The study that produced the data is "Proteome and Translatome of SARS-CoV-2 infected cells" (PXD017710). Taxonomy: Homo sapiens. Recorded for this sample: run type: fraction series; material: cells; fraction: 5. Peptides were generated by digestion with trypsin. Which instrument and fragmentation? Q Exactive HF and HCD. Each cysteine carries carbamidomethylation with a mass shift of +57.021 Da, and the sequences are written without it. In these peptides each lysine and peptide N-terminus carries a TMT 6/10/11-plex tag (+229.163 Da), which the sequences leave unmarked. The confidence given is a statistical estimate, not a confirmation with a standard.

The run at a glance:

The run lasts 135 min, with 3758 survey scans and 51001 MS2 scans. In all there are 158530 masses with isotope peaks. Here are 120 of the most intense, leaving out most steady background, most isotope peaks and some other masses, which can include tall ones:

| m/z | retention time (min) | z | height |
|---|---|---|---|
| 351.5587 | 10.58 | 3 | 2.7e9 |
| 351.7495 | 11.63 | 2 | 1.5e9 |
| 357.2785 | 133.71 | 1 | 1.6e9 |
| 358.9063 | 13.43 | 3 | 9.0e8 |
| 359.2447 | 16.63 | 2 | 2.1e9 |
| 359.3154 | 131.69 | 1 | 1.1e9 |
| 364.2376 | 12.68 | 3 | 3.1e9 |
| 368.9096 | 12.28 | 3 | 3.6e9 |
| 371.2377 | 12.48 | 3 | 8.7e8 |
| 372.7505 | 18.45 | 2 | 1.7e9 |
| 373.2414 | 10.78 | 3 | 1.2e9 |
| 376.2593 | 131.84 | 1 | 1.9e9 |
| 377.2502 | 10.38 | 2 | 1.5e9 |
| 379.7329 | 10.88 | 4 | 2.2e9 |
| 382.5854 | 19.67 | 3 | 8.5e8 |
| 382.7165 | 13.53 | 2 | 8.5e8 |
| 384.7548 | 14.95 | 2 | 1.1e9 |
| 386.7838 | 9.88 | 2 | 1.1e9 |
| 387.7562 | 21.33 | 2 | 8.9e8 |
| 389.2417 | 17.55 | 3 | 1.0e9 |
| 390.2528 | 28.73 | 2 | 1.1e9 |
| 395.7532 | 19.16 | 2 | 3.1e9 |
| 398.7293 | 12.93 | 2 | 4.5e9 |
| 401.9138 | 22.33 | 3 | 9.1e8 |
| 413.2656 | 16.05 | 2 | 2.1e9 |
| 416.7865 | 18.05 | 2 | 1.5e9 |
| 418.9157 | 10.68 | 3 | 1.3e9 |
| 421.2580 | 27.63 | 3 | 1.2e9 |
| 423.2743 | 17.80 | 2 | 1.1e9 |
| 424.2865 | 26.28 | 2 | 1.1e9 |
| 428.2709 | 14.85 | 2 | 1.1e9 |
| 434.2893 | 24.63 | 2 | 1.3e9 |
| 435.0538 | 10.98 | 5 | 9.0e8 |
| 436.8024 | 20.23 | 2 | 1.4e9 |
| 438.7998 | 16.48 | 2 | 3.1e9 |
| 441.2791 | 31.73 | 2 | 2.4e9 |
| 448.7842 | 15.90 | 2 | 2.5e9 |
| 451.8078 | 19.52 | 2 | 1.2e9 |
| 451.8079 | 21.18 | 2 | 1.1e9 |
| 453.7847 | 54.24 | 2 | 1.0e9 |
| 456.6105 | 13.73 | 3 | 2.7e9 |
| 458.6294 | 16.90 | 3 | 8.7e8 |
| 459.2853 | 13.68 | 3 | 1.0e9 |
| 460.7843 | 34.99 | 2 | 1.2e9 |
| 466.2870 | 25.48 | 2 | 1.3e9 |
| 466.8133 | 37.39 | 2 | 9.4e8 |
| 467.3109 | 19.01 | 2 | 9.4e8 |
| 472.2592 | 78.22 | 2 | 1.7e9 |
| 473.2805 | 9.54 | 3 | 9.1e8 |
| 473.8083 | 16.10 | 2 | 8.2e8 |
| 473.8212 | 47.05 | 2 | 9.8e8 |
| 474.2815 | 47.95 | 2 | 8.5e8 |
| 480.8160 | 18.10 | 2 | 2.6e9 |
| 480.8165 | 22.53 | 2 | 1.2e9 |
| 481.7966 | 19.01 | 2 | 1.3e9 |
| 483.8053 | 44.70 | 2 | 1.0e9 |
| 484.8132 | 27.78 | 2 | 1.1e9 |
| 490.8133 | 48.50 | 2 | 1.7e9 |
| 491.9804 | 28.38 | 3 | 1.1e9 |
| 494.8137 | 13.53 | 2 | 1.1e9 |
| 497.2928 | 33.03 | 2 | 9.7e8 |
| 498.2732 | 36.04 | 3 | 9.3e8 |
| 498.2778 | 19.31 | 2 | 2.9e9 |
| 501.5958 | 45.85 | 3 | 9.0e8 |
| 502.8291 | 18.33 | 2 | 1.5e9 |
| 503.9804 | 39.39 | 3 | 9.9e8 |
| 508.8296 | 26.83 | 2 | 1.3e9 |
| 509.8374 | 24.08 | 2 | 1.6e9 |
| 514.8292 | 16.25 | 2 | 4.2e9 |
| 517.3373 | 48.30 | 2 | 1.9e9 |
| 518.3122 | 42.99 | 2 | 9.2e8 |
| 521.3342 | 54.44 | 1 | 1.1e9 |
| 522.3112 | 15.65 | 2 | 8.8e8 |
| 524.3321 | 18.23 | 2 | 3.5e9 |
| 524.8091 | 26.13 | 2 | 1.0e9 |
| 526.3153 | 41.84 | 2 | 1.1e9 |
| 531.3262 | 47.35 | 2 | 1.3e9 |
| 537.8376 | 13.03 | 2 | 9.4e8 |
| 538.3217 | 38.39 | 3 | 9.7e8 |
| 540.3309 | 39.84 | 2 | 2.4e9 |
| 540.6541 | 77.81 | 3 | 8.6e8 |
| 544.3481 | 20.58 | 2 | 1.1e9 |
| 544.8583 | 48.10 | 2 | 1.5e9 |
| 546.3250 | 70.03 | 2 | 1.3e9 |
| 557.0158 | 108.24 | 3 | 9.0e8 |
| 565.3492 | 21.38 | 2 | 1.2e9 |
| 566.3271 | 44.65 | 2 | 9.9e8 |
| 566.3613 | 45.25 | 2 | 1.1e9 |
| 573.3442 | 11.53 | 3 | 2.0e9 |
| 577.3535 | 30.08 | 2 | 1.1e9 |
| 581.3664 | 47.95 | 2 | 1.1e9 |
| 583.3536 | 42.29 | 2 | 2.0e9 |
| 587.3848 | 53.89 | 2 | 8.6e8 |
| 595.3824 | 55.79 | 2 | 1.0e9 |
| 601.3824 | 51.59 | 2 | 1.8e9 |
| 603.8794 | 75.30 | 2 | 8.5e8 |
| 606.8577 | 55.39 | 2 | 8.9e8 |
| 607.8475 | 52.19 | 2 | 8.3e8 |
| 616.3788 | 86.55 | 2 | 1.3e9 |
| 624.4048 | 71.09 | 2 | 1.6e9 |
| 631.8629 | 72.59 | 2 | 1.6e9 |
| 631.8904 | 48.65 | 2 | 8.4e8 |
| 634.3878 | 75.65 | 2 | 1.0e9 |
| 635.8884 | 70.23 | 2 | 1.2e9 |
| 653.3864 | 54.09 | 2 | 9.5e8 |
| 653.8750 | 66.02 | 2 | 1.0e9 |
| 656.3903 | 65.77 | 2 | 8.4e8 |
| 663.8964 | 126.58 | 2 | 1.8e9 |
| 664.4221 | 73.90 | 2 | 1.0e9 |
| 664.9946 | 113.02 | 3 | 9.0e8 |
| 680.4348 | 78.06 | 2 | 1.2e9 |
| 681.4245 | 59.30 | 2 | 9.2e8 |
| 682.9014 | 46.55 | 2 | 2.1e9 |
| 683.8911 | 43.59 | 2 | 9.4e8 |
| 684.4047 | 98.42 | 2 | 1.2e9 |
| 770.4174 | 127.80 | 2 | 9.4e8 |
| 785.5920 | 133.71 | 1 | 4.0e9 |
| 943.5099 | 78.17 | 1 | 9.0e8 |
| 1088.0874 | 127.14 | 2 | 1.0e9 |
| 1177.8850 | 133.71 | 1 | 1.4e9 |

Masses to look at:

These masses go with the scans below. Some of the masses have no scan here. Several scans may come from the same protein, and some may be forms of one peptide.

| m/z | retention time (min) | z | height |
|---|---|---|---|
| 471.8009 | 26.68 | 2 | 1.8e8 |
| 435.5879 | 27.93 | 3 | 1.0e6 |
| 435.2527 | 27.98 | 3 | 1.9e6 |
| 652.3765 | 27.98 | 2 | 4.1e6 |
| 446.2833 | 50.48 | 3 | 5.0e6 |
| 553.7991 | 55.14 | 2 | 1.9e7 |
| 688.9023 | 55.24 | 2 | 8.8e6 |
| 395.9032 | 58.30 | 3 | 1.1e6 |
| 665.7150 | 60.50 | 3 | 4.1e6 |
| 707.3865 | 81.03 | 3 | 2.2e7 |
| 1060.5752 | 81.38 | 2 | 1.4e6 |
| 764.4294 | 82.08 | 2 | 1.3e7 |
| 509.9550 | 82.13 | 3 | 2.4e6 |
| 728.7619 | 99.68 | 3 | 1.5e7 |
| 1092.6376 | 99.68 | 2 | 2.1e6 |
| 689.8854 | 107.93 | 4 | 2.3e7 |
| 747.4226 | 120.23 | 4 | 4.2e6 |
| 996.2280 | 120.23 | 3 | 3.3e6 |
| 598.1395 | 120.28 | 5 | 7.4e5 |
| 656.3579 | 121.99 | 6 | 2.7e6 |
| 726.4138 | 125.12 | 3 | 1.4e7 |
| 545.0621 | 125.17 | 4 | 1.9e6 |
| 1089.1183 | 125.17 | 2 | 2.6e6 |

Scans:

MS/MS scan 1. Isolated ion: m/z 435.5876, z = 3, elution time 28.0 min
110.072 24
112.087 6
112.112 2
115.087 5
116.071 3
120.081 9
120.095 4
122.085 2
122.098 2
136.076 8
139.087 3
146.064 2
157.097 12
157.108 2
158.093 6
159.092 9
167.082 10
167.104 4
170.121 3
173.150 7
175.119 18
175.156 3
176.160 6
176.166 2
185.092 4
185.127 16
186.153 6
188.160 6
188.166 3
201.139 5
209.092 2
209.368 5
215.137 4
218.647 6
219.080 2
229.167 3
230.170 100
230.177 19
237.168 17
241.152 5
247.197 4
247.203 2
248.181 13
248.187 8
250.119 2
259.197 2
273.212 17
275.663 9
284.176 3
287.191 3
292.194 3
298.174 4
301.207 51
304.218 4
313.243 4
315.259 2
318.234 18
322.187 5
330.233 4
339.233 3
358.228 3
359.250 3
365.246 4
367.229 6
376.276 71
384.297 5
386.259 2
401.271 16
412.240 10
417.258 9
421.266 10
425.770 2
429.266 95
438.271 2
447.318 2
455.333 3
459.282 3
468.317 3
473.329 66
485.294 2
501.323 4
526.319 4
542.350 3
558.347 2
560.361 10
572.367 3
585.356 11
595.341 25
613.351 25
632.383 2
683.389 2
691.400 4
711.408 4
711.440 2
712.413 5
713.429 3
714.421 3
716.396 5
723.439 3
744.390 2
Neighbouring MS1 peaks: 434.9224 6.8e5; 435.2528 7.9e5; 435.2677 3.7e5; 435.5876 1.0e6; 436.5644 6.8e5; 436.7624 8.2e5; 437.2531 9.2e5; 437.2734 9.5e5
Interpretation: AQPSMSPK via the M+1 peak
Confidence in the match: firm
Other possibilities: none found
Fragment matches: internal-PS-CO = 157.097, internal-PS-H2O = 167.082, internal-PS = 185.092, internal-SM = 219.080, cleaved tag = 230.170, y(2)++ = 237.168, a(1) = 273.212, b(1) = 301.207, y(1)-NH3 = 359.250, y(1) = 376.276, a(2) = 401.271, b(2)-NH3 = 412.240, b(2) = 429.266, y(2) = 473.329, b(3) = 526.319, y(3)-H2O = 542.350, y(3) = 560.361, a(4) = 585.356, b(4)-H2O = 595.341, b(4) = 613.351, y(4) = 691.400, a(5) = 716.396, b(5) = 744.390

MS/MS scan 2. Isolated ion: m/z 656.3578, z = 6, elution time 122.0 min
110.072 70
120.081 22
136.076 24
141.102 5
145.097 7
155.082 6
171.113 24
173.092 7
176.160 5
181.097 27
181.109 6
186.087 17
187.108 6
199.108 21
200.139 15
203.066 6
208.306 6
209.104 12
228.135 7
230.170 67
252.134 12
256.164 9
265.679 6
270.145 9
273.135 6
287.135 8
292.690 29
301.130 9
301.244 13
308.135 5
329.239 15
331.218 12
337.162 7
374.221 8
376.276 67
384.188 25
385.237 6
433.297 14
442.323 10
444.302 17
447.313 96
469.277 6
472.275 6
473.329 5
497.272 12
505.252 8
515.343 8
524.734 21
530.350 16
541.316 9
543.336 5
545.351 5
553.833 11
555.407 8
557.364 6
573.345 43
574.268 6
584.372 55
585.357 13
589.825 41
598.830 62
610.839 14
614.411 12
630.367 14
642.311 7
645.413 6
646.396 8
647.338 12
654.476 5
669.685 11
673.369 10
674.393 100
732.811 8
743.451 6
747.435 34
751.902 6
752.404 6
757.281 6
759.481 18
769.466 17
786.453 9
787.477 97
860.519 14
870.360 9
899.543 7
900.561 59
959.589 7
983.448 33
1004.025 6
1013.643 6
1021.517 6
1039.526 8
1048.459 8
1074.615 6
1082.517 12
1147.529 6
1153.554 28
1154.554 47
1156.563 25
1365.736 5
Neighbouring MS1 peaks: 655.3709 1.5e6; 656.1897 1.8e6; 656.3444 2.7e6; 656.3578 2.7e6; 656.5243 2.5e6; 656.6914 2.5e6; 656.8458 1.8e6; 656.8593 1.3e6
Interpretation: TLETLLLPTANISDVDPAHAQHYQDVLYHAK via the M+1 peak
Confidence in the match: firm
Other possibilities: none found
Fragment matches: H immonium = 110.072, Y immonium = 136.076, internal-TA-CO = 145.097, internal-TA-H2O = 155.082, internal-PT-CO = 171.113, internal-TA = 173.092, internal-PT-H2O = 181.097, internal-AH-CO = 181.109, internal-AN = 186.087, internal-PT = 199.108, internal-NI-CO = 200.139, internal-SD = 203.066, internal-AH = 209.104, internal-NI = 228.135, cleaved tag = 230.170, internal-PTA-H2O = 252.134, internal-PTA = 270.145, internal-HY-CO = 273.135, internal-TAN = 287.135, y(3)++ = 292.690, internal-HY = 301.130, b(1) = 331.218, internal-HAQ = 337.162, y(4)++ = 374.221, y(1) = 376.276, internal-PTAN = 384.188, b(2) = 444.302, y(2) = 447.313, internal-PTANI = 497.272, internal-PAHAQ = 505.252, a(3) = 545.351, b(3) = 573.345, y(3) = 584.372, internal-PAHAQH = 642.311, a(4) = 646.396, y(15)+++ = 669.685, b(4) = 674.393, y(4) = 747.435, y(10)++ = 751.902, y(10)++ isotope = 752.404, a(5) = 759.481, b(5)-H2O = 769.466, b(5) = 787.477, y(5) = 860.519, b(6) = 900.561, y(6) = 959.589, y(15)++ = 1004.025, b(7) = 1013.643, y(7) = 1074.615, y(9) = 1365.736

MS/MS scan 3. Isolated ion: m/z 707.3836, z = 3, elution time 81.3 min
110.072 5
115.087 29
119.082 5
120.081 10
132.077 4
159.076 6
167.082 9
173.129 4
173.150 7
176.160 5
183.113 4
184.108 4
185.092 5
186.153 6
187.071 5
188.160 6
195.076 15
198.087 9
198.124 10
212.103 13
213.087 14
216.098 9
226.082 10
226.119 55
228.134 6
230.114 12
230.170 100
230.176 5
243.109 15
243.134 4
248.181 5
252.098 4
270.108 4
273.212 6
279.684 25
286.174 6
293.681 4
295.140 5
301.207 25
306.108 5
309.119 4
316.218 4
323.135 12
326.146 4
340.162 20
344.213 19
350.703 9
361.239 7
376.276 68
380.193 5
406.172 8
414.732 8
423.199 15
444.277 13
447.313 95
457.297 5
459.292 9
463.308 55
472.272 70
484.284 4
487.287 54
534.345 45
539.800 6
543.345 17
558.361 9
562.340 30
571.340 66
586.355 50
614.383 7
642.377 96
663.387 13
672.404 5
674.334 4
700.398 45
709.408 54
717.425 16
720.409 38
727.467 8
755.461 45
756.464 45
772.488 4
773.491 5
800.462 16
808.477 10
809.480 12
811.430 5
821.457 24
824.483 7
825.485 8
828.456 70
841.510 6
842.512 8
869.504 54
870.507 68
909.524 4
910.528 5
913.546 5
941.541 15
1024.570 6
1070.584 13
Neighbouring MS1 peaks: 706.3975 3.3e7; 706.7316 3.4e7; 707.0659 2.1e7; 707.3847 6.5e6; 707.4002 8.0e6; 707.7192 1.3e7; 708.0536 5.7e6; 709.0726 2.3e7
Interpretation: AWVNQLETQTGEASK
Confidence in the match: firm
Other possibilities: none found
Fragment matches: cleaved tag = 230.170, a(1) = 273.212, b(1) = 301.207, y(1) = 376.276, a(2) = 459.292, y(2) = 463.308, b(2) = 487.287, y(3) = 534.345, a(3) = 558.361, b(3) = 586.355, y(4) = 663.387, a(4) = 672.404, b(4) = 700.398, y(5) = 720.409, a(5) = 800.462, b(5)-NH3 = 811.430, y(6) = 821.457, b(5) = 828.456, a(6) = 913.546, b(6) = 941.541, b(7) = 1070.584
Likely interfering peptide: NQVALNPQNTVFDAK [z=3] - y(2) = 447.313, b(2) = 472.272, y(3) = 562.340, b(3) = 571.340, b(4) = 642.377, y(4) = 709.408, b(5) = 755.461, y(5) = 808.477, b(6) = 869.504, y(6) = 909.524

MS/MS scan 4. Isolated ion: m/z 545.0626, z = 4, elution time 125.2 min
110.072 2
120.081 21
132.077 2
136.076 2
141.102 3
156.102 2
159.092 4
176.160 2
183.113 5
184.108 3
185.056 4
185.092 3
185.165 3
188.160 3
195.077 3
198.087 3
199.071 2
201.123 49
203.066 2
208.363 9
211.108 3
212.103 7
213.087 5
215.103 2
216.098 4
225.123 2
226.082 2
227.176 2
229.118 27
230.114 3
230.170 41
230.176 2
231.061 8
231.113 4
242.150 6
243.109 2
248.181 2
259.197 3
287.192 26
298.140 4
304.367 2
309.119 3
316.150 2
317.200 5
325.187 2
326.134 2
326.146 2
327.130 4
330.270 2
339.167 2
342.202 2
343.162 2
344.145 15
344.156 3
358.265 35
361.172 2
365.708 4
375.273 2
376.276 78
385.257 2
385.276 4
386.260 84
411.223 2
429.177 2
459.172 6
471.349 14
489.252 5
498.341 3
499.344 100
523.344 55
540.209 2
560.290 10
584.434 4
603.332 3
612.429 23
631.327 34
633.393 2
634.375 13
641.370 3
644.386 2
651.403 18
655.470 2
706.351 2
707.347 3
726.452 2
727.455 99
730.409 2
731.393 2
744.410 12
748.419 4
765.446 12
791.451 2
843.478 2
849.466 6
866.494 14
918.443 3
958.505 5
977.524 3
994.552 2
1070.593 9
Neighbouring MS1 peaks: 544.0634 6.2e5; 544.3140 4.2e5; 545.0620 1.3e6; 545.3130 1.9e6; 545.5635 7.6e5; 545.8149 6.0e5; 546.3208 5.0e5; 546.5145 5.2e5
Interpretation: GVLLDIDDLQTNQFK
Confidence in the match: firm
Other possibilities: none found
Fragment matches: F immonium = 120.081, internal-TN-H2O = 198.087, internal-LD-CO = 201.123, internal-DD-CO = 203.066, internal-QT-H2O = 212.103, internal-TN = 216.098, internal-LL = 227.176, internal-LD = 229.118, internal-QT = 230.114, cleaved tag = 230.170, internal-DD = 231.061, internal-LQ = 242.150, internal-NQ = 243.109, a(1) = 259.197, b(1) = 287.192, internal-QTN-H2O = 326.146, internal-LLD = 342.202, internal-DID = 344.145, internal-QTN = 344.156, a(2) = 358.265, y(1) = 376.276, b(2) = 386.260, internal-DIDD = 459.172, a(3) = 471.349, b(3) = 499.344, y(2) = 523.344, a(4) = 584.434, b(4) = 612.429, y(3)-H2O = 633.393, y(3)-NH3 = 634.375, y(3) = 651.403, b(5) = 727.455, y(4)-NH3 = 748.419, y(4) = 765.446, y(5)-NH3 = 849.466, y(5) = 866.494, y(6)-NH3 = 977.524, y(6) = 994.552, b(8) = 1070.593

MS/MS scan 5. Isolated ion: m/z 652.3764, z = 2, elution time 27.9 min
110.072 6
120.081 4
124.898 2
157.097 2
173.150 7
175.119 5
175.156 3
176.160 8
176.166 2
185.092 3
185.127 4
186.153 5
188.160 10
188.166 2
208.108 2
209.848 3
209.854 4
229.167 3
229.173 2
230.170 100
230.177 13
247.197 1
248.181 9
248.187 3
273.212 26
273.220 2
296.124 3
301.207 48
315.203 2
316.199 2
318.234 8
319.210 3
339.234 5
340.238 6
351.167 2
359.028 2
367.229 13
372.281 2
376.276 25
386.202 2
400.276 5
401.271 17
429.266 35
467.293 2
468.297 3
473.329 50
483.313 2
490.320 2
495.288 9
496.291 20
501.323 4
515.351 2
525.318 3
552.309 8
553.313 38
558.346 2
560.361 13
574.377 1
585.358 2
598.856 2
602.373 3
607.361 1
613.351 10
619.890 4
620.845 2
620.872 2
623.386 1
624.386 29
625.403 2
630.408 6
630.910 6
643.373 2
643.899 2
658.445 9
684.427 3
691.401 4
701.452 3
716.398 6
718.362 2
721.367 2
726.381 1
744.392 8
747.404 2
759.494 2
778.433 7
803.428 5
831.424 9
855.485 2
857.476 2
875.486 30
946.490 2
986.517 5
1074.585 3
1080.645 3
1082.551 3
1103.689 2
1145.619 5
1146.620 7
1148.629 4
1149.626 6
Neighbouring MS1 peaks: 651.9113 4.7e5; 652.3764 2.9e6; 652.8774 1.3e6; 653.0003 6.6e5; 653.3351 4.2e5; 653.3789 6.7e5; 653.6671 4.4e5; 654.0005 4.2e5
Interpretation: AQPSMSPK
Confidence in the match: firm
Other possibilities: none found
Fragment matches: cleaved tag = 230.170, a(1) = 273.212, b(1) = 301.207, y(1) = 376.276, a(2) = 401.271, b(2) = 429.266, y(2) = 473.329, y(3) = 560.361, a(4) = 585.358, b(4) = 613.351, precursor-H2O++ = 643.373, y(4) = 691.401, a(5) = 716.398, b(5)-H2O = 726.381, b(5) = 744.392, y(5) = 778.433, a(6) = 803.428, b(6) = 831.424, y(6)-H2O = 857.476, y(6) = 875.486, y(7)-NH3 = 986.517

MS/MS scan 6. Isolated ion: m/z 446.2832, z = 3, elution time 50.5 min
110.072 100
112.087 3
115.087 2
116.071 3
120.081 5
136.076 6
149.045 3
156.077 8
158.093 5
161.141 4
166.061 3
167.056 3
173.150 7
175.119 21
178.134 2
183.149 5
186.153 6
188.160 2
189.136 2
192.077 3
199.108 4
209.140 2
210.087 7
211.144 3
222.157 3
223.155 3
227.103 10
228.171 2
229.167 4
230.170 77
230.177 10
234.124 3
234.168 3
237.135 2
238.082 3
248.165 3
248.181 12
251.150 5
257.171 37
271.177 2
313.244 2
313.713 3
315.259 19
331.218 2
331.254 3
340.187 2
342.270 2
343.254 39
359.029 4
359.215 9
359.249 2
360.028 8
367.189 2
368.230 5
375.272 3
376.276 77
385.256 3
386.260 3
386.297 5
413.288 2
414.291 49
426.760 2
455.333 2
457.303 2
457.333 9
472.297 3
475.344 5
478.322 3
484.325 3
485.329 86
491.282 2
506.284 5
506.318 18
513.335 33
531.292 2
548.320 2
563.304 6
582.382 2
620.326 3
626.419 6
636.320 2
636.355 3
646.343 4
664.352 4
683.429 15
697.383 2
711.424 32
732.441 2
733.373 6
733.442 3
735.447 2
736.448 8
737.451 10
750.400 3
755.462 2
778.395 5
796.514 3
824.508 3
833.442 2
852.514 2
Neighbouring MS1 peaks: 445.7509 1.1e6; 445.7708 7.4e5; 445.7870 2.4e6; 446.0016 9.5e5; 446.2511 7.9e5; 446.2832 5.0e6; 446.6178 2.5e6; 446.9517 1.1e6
Interpretation: IAAPELHK
Confidence in the match: firm
Other possibilities: none found
Fragment matches: H immonium = 110.072, internal-PE-CO = 199.108, internal-LH-CO = 223.155, internal-PE = 227.103, cleaved tag = 230.170, internal-LH = 251.150, y(2)++ = 257.171, y(3)++ = 313.713, a(1) = 315.259, internal-PEL = 340.187, b(1) = 343.254, y(1)-NH3 = 359.249, y(1) = 376.276, a(2) = 386.297, b(2) = 414.291, y(5)++ = 426.760, a(3) = 457.333, b(3) = 485.329, y(2) = 513.335, b(4) = 582.382, y(3) = 626.419, a(5) = 683.429, b(5) = 711.424, y(4)-H2O = 737.451, y(4) = 755.462, a(6) = 796.514, b(6) = 824.508, y(5) = 852.514

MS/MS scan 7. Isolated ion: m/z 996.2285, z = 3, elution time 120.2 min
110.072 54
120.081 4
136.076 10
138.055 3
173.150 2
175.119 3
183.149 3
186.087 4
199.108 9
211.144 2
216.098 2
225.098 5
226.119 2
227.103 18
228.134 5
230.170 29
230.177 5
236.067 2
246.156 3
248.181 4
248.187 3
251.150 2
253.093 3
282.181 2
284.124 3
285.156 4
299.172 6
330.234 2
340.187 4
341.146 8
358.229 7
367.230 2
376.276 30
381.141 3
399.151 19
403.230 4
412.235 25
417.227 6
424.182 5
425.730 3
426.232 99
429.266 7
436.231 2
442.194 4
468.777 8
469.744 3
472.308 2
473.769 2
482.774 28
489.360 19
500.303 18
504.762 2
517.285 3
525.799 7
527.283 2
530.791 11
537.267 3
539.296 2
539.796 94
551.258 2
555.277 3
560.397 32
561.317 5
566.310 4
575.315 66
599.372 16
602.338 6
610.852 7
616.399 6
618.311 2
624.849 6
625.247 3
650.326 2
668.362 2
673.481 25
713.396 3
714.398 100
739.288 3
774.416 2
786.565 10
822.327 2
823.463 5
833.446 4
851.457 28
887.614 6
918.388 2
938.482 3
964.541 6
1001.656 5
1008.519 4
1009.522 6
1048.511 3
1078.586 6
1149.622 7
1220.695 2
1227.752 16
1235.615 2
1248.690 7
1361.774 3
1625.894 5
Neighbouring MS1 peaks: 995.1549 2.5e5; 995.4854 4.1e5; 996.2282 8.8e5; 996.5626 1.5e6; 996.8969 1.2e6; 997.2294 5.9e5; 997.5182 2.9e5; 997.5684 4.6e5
Interpretation: QAAVDHINAVIPEGDPENTLLALK
Confidence in the match: firm
Other possibilities: none found
Fragment matches: H immonium = 110.072, internal-IP-CO = 183.149, internal-NA = 186.087, internal-PE-CO = 199.108, internal-IP = 211.144, internal-NT = 216.098, internal-DH-CO = 225.098, internal-PE = 227.103, internal-IN = 228.134, cleaved tag = 230.170, internal-HI = 251.150, internal-DH = 253.093, internal-PEG = 284.124, internal-NAV = 285.156, internal-INA = 299.172, a(1) = 330.234, internal-IPE = 340.187, internal-PEN = 341.146, b(1) = 358.229, y(1) = 376.276, internal-PEGD = 399.151, b(2)-NH3 = 412.235, b(6)-H2O++ = 417.227, b(6)++ = 426.232, b(2) = 429.266, internal-HINA = 436.231, internal-PENT = 442.194, a(3) = 472.308, b(7)-H2O++ = 473.769, b(7)++ = 482.774, y(2) = 489.360, b(3) = 500.303, b(8)-H2O++ = 530.791, b(8)++ = 539.796, internal-PENTL = 555.277, y(3) = 560.397, b(9)-H2O++ = 566.310, b(9)++ = 575.315, b(4) = 599.372, b(10)++ = 624.849, internal-PEGDPE = 625.247, internal-PENTLL = 668.362, y(4) = 673.481, b(5) = 714.398, y(5) = 786.565, a(6) = 823.463, b(6)-H2O = 833.446, b(6) = 851.457, y(6) = 887.614, b(7) = 964.541, y(7) = 1001.656, b(8) = 1078.586, b(9) = 1149.622, a(10) = 1220.695, y(9) = 1227.752, b(10) = 1248.690, b(11) = 1361.774, y(13) = 1625.894

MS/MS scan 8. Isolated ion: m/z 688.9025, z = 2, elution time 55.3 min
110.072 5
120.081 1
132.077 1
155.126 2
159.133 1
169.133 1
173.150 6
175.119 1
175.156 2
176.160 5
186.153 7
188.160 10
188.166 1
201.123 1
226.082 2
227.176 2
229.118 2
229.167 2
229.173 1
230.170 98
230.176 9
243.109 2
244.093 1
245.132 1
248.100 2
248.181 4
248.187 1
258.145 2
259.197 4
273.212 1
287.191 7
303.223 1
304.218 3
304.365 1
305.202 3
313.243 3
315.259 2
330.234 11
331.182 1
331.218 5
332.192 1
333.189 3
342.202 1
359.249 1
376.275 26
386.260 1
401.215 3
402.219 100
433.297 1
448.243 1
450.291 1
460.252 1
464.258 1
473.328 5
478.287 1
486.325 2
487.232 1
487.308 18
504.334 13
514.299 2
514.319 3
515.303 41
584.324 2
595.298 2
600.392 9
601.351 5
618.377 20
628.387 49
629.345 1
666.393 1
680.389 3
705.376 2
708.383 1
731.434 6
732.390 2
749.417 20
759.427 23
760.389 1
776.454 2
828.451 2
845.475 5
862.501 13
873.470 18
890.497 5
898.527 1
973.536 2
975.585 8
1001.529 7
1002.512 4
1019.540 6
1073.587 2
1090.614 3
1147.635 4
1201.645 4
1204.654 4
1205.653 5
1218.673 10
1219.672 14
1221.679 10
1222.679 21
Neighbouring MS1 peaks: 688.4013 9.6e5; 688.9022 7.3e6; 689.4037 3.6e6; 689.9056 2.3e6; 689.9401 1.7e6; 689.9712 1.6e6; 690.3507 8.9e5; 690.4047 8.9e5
Interpretation: GDILMNQK
Confidence in the match: firm
Other possibilities: none found
Fragment matches: internal-DI-CO = 201.123, internal-IL = 227.176, internal-DI = 229.118, cleaved tag = 230.170, internal-NQ = 243.109, internal-LM = 245.132, a(1) = 259.197, b(1) = 287.191, internal-DIL = 342.202, y(1)-NH3 = 359.249, y(1) = 376.275, b(2) = 402.219, y(2)-H2O = 486.325, internal-LMNQ = 487.232, a(3) = 487.308, y(2) = 504.334, b(3) = 515.303, a(4) = 600.392, y(3)-NH3 = 601.351, y(3) = 618.377, b(4) = 628.387, precursor-NH3++ = 680.389, a(5) = 731.434, y(4)-NH3 = 732.390, y(4) = 749.417, b(5) = 759.427, y(5)-NH3 = 845.475, y(5) = 862.501, b(6) = 873.470, a(7) = 973.536, y(6) = 975.585, b(7) = 1001.529, y(7)-NH3 = 1073.587, y(7) = 1090.614

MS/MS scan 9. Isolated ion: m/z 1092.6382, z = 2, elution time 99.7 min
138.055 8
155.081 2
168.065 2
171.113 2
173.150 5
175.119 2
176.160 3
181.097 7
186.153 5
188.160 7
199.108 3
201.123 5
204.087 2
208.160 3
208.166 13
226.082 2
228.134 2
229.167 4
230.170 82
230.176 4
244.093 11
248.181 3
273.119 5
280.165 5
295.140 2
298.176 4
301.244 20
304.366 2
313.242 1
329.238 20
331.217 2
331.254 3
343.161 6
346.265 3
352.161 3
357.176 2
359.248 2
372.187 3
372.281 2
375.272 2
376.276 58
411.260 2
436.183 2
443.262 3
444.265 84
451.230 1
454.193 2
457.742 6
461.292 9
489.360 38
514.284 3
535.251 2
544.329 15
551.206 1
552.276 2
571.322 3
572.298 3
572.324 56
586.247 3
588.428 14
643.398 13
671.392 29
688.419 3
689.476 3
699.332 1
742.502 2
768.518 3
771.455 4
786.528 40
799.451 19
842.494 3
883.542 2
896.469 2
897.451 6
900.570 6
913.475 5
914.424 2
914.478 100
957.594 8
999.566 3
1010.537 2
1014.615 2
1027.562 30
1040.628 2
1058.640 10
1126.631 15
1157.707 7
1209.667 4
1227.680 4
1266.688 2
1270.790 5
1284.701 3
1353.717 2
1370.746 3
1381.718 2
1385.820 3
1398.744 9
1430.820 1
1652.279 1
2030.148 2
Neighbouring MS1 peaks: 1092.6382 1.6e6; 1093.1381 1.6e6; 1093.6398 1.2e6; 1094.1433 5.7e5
Interpretation: VDQVQDIVTGNPTVIK
Confidence in the match: firm
Other possibilities: none found
Fragment matches: internal-PT-CO = 171.113, internal-PT-H2O = 181.097, internal-PT = 199.108, internal-VT = 201.123, internal-QV = 228.134, cleaved tag = 230.170, internal-DQ = 244.093, internal-TGN = 273.119, internal-PTV-H2O = 280.165, internal-PTV = 298.176, a(1) = 301.244, b(1) = 329.238, internal-DQV = 343.161, internal-QDI = 357.176, y(1)-NH3 = 359.248, internal-VTGN = 372.187, y(1) = 376.276, internal-PTVI = 411.260, b(2) = 444.265, y(2) = 489.360, a(3) = 544.329, b(3) = 572.324, y(3) = 588.428, a(4) = 643.398, b(4) = 671.392, y(4) = 689.476, y(5)-H2O = 768.518, a(5) = 771.455, y(5) = 786.528, b(5) = 799.451, y(6)-NH3 = 883.542, b(6)-H2O = 896.469, b(6)-NH3 = 897.451, y(6) = 900.570, b(6) = 914.478, y(7) = 957.594, a(7) = 999.566, b(7)-NH3 = 1010.537, b(7) = 1027.562, y(8)-H2O = 1040.628, y(8) = 1058.640, b(8) = 1126.631, y(9) = 1157.707, b(9)-H2O = 1209.667, b(9) = 1227.680, b(10)-H2O = 1266.688, y(10) = 1270.790, b(10) = 1284.701, a(11) = 1370.746, b(11)-NH3 = 1381.718, y(11) = 1385.820, b(11) = 1398.744

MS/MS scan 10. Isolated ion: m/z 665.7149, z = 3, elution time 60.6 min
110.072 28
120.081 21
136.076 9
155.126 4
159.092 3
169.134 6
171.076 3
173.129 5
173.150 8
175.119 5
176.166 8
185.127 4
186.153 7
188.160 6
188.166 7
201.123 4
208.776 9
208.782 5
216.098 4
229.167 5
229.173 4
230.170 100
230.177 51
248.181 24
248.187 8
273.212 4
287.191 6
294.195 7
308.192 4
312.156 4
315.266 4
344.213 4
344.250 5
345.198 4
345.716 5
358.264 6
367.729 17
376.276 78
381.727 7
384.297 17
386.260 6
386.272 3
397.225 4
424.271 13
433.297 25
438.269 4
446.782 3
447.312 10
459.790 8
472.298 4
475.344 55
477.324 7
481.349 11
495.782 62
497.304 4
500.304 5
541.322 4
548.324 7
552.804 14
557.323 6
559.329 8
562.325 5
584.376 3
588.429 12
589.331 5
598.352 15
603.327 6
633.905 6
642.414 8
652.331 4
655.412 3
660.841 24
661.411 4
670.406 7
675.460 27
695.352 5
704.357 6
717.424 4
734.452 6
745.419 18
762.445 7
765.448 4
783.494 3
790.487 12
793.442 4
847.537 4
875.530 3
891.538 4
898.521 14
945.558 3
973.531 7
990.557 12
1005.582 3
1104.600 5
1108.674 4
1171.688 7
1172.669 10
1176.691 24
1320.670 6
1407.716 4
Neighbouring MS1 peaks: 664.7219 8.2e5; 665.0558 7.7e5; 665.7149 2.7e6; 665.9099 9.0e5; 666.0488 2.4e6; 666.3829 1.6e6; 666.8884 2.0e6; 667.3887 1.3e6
Interpretation: RQTFIDNTDSIVK
Confidence in the match: firm
Other possibilities: none found
Fragment matches: F immonium = 120.081, cleaved tag = 230.170, b(3)++ = 308.192, y(1)-H2O = 358.264, y(1) = 376.276, b(4)++ = 381.727, b(1) = 386.272, b(5)++ = 438.269, y(2) = 475.344, b(6)++ = 495.782, b(2)-NH3 = 497.304, b(7)++ = 552.804, y(3) = 588.429, b(3)-NH3 = 598.352, b(8)++ = 603.327, b(9)-NH3++ = 652.331, b(9)++ = 660.841, y(4) = 675.460, b(10)-H2O++ = 695.352, b(10)++ = 704.357, a(4) = 734.452, b(4)-NH3 = 745.419, b(4) = 762.445, y(5) = 790.487, a(5) = 847.537, b(5) = 875.530, y(6) = 891.538, b(6)-NH3 = 973.531, b(6) = 990.557, y(7) = 1005.582, b(7) = 1104.600, b(9) = 1320.670, b(10) = 1407.716

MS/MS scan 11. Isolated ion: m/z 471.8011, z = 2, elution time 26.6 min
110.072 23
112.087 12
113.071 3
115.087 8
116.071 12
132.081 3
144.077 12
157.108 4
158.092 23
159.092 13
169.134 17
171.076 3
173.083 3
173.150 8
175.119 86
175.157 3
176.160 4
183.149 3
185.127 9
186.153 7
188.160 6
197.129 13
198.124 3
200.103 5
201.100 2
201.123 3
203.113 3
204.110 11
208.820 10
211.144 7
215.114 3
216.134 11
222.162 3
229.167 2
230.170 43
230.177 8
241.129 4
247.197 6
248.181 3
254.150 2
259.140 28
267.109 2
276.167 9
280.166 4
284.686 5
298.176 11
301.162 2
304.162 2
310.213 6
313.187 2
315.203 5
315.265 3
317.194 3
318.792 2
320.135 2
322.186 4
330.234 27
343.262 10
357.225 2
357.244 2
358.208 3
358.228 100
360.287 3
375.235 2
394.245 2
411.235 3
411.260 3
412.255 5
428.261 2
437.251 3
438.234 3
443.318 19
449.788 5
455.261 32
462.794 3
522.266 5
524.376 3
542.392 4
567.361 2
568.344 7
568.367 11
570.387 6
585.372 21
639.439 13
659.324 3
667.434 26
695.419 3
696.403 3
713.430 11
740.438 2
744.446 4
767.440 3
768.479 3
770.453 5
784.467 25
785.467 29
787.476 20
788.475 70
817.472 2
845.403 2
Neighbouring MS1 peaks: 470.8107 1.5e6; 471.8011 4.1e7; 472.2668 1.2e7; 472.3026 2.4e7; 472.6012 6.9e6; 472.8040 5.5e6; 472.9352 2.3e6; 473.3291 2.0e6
Interpretation: unidentified

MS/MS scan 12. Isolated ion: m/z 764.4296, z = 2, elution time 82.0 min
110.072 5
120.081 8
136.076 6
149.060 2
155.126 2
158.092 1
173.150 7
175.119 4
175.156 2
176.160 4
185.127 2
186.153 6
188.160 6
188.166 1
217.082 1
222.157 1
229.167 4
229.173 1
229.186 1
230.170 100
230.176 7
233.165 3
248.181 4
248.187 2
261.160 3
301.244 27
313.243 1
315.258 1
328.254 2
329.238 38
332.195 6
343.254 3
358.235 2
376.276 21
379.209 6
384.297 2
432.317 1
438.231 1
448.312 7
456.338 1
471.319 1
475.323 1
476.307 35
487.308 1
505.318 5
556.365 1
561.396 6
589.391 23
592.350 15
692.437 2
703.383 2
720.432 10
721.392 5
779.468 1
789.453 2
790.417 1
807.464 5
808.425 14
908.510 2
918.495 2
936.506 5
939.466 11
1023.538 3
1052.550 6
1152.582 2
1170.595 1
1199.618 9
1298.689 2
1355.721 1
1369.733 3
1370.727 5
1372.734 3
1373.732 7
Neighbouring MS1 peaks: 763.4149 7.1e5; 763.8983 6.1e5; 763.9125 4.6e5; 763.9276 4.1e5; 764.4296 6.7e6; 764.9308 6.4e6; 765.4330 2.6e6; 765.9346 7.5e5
Interpretation: VFLMSESEK
Confidence in the match: firm
Other possibilities: none found
Fragment matches: F immonium = 120.081, internal-SE = 217.082, cleaved tag = 230.170, internal-FL-CO = 233.165, internal-FL = 261.160, a(1) = 301.244, b(1) = 329.238, y(1) = 376.276, a(2) = 448.312, b(2) = 476.307, y(2)-H2O = 487.308, y(2) = 505.318, a(3) = 561.396, b(3) = 589.391, y(3) = 592.350, a(4) = 692.437, y(4)-H2O = 703.383, b(4) = 720.432, y(4) = 721.392, a(5) = 779.468, b(5)-H2O = 789.453, y(5)-H2O = 790.417, b(5) = 807.464, y(5) = 808.425, a(6) = 908.510, b(6)-H2O = 918.495, b(6) = 936.506, y(6) = 939.466, b(7) = 1023.538, y(7) = 1052.550, b(8) = 1152.582, y(8) = 1199.618

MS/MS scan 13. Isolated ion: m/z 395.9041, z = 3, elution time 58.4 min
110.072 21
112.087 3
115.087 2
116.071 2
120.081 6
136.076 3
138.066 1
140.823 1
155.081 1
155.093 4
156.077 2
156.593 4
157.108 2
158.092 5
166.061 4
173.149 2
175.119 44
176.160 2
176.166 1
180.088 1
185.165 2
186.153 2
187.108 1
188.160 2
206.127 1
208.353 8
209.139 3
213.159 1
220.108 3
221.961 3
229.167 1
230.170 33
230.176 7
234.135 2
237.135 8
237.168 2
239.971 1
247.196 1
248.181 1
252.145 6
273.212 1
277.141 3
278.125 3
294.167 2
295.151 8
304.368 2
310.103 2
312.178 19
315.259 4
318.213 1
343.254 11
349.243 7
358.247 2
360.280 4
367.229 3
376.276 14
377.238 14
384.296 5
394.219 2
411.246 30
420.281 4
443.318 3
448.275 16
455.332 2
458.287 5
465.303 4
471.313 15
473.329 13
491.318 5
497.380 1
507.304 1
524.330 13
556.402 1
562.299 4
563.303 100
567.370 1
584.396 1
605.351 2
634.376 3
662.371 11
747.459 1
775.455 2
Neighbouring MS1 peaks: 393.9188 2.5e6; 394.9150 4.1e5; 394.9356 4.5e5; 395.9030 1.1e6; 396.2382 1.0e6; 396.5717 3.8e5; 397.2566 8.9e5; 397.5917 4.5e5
Interpretation: FADVLVHR
Confidence in the match: firm
Other possibilities: none found
Fragment matches: H immonium = 110.072, R-NH3 immonium = 112.087, F immonium = 120.081, y(2)++ = 156.593, y(1)-H2O = 157.108, y(1)-NH3 = 158.092, y(1) = 175.119, internal-VL-CO = 185.165, y(3)++ = 206.127, internal-VH-CO = 209.139, internal-VL = 213.159, cleaved tag = 230.170, internal-VH = 237.135, y(2)-H2O = 294.167, y(2)-NH3 = 295.151, y(2) = 312.178, a(1) = 349.243, b(1) = 377.238, y(3)-NH3 = 394.219, y(3) = 411.246, a(2) = 420.281, b(2) = 448.275, y(4)-NH3 = 507.304, y(4) = 524.330, b(3) = 563.303, a(4) = 634.376, b(4) = 662.371, a(5) = 747.459, b(5) = 775.455

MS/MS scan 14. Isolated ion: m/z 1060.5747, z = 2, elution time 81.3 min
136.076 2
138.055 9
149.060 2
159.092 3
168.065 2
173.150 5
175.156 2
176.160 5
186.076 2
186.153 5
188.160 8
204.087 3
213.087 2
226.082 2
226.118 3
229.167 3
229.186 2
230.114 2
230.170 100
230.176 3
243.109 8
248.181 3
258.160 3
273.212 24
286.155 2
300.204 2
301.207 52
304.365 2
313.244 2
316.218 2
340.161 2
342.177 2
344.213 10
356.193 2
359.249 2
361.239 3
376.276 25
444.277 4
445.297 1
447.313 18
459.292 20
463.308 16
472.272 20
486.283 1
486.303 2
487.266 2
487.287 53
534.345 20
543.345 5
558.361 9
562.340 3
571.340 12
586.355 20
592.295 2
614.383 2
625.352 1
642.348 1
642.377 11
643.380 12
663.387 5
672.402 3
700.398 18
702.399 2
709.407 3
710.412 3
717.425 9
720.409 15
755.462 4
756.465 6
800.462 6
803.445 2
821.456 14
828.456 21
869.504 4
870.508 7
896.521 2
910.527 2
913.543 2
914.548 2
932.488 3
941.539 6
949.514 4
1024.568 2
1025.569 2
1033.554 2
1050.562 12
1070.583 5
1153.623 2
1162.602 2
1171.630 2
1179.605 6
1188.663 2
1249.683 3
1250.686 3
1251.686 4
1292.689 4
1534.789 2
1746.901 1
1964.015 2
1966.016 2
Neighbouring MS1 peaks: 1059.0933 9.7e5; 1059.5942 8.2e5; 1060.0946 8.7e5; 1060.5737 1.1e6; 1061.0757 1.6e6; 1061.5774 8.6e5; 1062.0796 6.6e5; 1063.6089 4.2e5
The same neutral mass as scan 3, at another charge and at about the same time. Shared peaks include scan 3's b(6), b(7), y(1), y(2), y(3), y(4), y(5) and y(6).
Interpretation: AWVNQLETQTGEASK
Confidence in the match: firm
Other possibilities: none found
Fragment matches: W immonium = 159.092, internal-TQ = 230.114, cleaved tag = 230.170, internal-NQ = 243.109, internal-WV-CO = 258.160, a(1) = 273.212, internal-WV = 286.155, b(1) = 301.207, internal-VNQ = 342.177, internal-NQL = 356.193, y(1)-NH3 = 359.249, y(1) = 376.276, y(2)-H2O = 445.297, a(2) = 459.292, y(2) = 463.308, b(2) = 487.287, y(3) = 534.345, a(3) = 558.361, b(3) = 586.355, y(4) = 663.387, a(4) = 672.402, b(4) = 700.398, y(5)-H2O = 702.399, y(5) = 720.409, a(5) = 800.462, y(6)-H2O = 803.445, y(6) = 821.456, b(5) = 828.456, a(6) = 913.543, a(6) isotope = 914.548, y(7)-NH3 = 932.488, b(6) = 941.539, y(7) = 949.514, y(8) = 1050.562, b(7) = 1070.583, b(8)-H2O = 1153.623, b(8) = 1171.630, y(9) = 1179.605, y(10) = 1292.689, y(12) = 1534.789
Likely interfering peptide: NQVALNPQNTVFDAK [z=2] - y(2) = 447.313, b(2) = 472.272, y(3) = 562.340, b(3) = 571.340, b(4) = 642.377, y(4) = 709.407, b(5) = 755.462, b(6) = 869.504

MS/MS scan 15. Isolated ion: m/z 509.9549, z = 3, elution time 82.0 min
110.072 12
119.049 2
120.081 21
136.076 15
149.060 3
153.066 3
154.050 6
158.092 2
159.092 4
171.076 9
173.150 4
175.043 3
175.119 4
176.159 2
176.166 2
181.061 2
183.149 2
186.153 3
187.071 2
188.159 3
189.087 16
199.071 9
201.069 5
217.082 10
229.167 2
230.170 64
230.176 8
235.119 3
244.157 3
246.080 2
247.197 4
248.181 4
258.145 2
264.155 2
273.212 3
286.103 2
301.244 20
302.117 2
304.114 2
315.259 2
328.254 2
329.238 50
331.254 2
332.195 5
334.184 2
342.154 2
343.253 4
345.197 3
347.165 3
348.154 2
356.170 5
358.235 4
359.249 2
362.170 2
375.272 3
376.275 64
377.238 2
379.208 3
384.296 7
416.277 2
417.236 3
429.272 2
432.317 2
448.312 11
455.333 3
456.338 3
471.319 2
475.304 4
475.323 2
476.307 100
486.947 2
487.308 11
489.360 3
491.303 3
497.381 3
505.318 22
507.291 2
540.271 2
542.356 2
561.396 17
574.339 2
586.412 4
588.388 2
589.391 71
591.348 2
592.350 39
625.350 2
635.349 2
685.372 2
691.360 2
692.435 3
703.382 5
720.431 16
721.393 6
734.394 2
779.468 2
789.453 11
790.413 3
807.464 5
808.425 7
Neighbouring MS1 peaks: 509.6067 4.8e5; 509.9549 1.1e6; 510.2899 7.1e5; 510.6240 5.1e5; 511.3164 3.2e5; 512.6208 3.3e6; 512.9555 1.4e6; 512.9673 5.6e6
The same neutral mass as scan 12, at another charge and at about the same time. Shared peaks include that scan's b(3), b(4), b(5), y(1), y(2), y(3), y(4) and y(5).
Interpretation: VFLMSESEK
Confidence in the match: firm
Other possibilities: none found
Fragment matches: F immonium = 120.081, internal-SE-CO = 189.087, internal-SE-H2O = 199.071, internal-SE = 217.082, cleaved tag = 230.170, y(2)-H2O++ = 244.157, internal-SES-H2O = 286.103, a(1) = 301.244, internal-SES = 304.114, b(1) = 329.238, y(1)-NH3 = 359.249, y(1) = 376.275, a(2) = 448.312, b(2) = 476.307, y(2)-H2O = 487.308, y(2) = 505.318, a(3) = 561.396, y(3)-H2O = 574.339, b(3) = 589.391, y(3) = 592.350, a(4) = 692.435, y(4)-H2O = 703.382, b(4) = 720.431, y(4) = 721.393, a(5) = 779.468, b(5)-H2O = 789.453, y(5)-H2O = 790.413, b(5) = 807.464, y(5) = 808.425

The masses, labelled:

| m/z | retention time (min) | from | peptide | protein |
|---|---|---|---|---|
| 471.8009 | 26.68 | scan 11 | unlabelled | - |
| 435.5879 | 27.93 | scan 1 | AQPSMSPK via the M+1 peak | ZNF622 |
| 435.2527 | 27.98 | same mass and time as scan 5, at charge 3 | AQPSMSPK | ZNF622 |
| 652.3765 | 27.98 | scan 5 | AQPSMSPK | ZNF622 |
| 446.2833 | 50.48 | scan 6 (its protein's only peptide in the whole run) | IAAPELHK | PRCC (rests on one peptide) |
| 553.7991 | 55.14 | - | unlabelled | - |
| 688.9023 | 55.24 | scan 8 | GDILMNQK | TMTC3 |
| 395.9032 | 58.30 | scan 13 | FADVLVHR | DIS3L2 |
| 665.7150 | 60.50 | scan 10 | RQTFIDNTDSIVK | IQGAP2 |
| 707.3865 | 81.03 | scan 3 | AWVNQLETQTGEASK | IQGAP2 |
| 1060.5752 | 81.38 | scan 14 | AWVNQLETQTGEASK | IQGAP2 |
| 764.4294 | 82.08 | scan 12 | VFLMSESEK | DDX23 |
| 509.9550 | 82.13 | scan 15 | VFLMSESEK | DDX23 |
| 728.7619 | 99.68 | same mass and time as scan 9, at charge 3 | VDQVQDIVTGNPTVIK | IQGAP2 |
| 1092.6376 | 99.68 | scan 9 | VDQVQDIVTGNPTVIK | IQGAP2 |
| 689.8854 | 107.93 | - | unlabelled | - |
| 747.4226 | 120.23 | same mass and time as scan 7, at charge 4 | QAAVDHINAVIPEGDPENTLLALK | IQGAP2 |
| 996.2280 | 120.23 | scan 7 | QAAVDHINAVIPEGDPENTLLALK | IQGAP2 |
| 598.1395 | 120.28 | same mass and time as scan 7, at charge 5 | QAAVDHINAVIPEGDPENTLLALK | IQGAP2 |
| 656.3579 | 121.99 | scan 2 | TLETLLLPTANISDVDPAHAQHYQDVLYHAK via the M+1 peak | IQGAP2 |
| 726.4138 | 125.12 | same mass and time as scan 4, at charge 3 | GVLLDIDDLQTNQFK | IQGAP2 |
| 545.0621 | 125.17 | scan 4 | GVLLDIDDLQTNQFK | IQGAP2 |
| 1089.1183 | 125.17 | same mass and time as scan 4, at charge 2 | GVLLDIDDLQTNQFK | IQGAP2 |

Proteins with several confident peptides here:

- Scans 2, 3, 4, 7, 9, 10 and 14: 6 peptides of Ras GTPase-activating-like protein IQGAP2 (IQGAP2, Q13576). These scans cover residues 304-327, 472-502, 714-726, 951-966, 1010-1024 and 1490-1504 of its 1575 residues.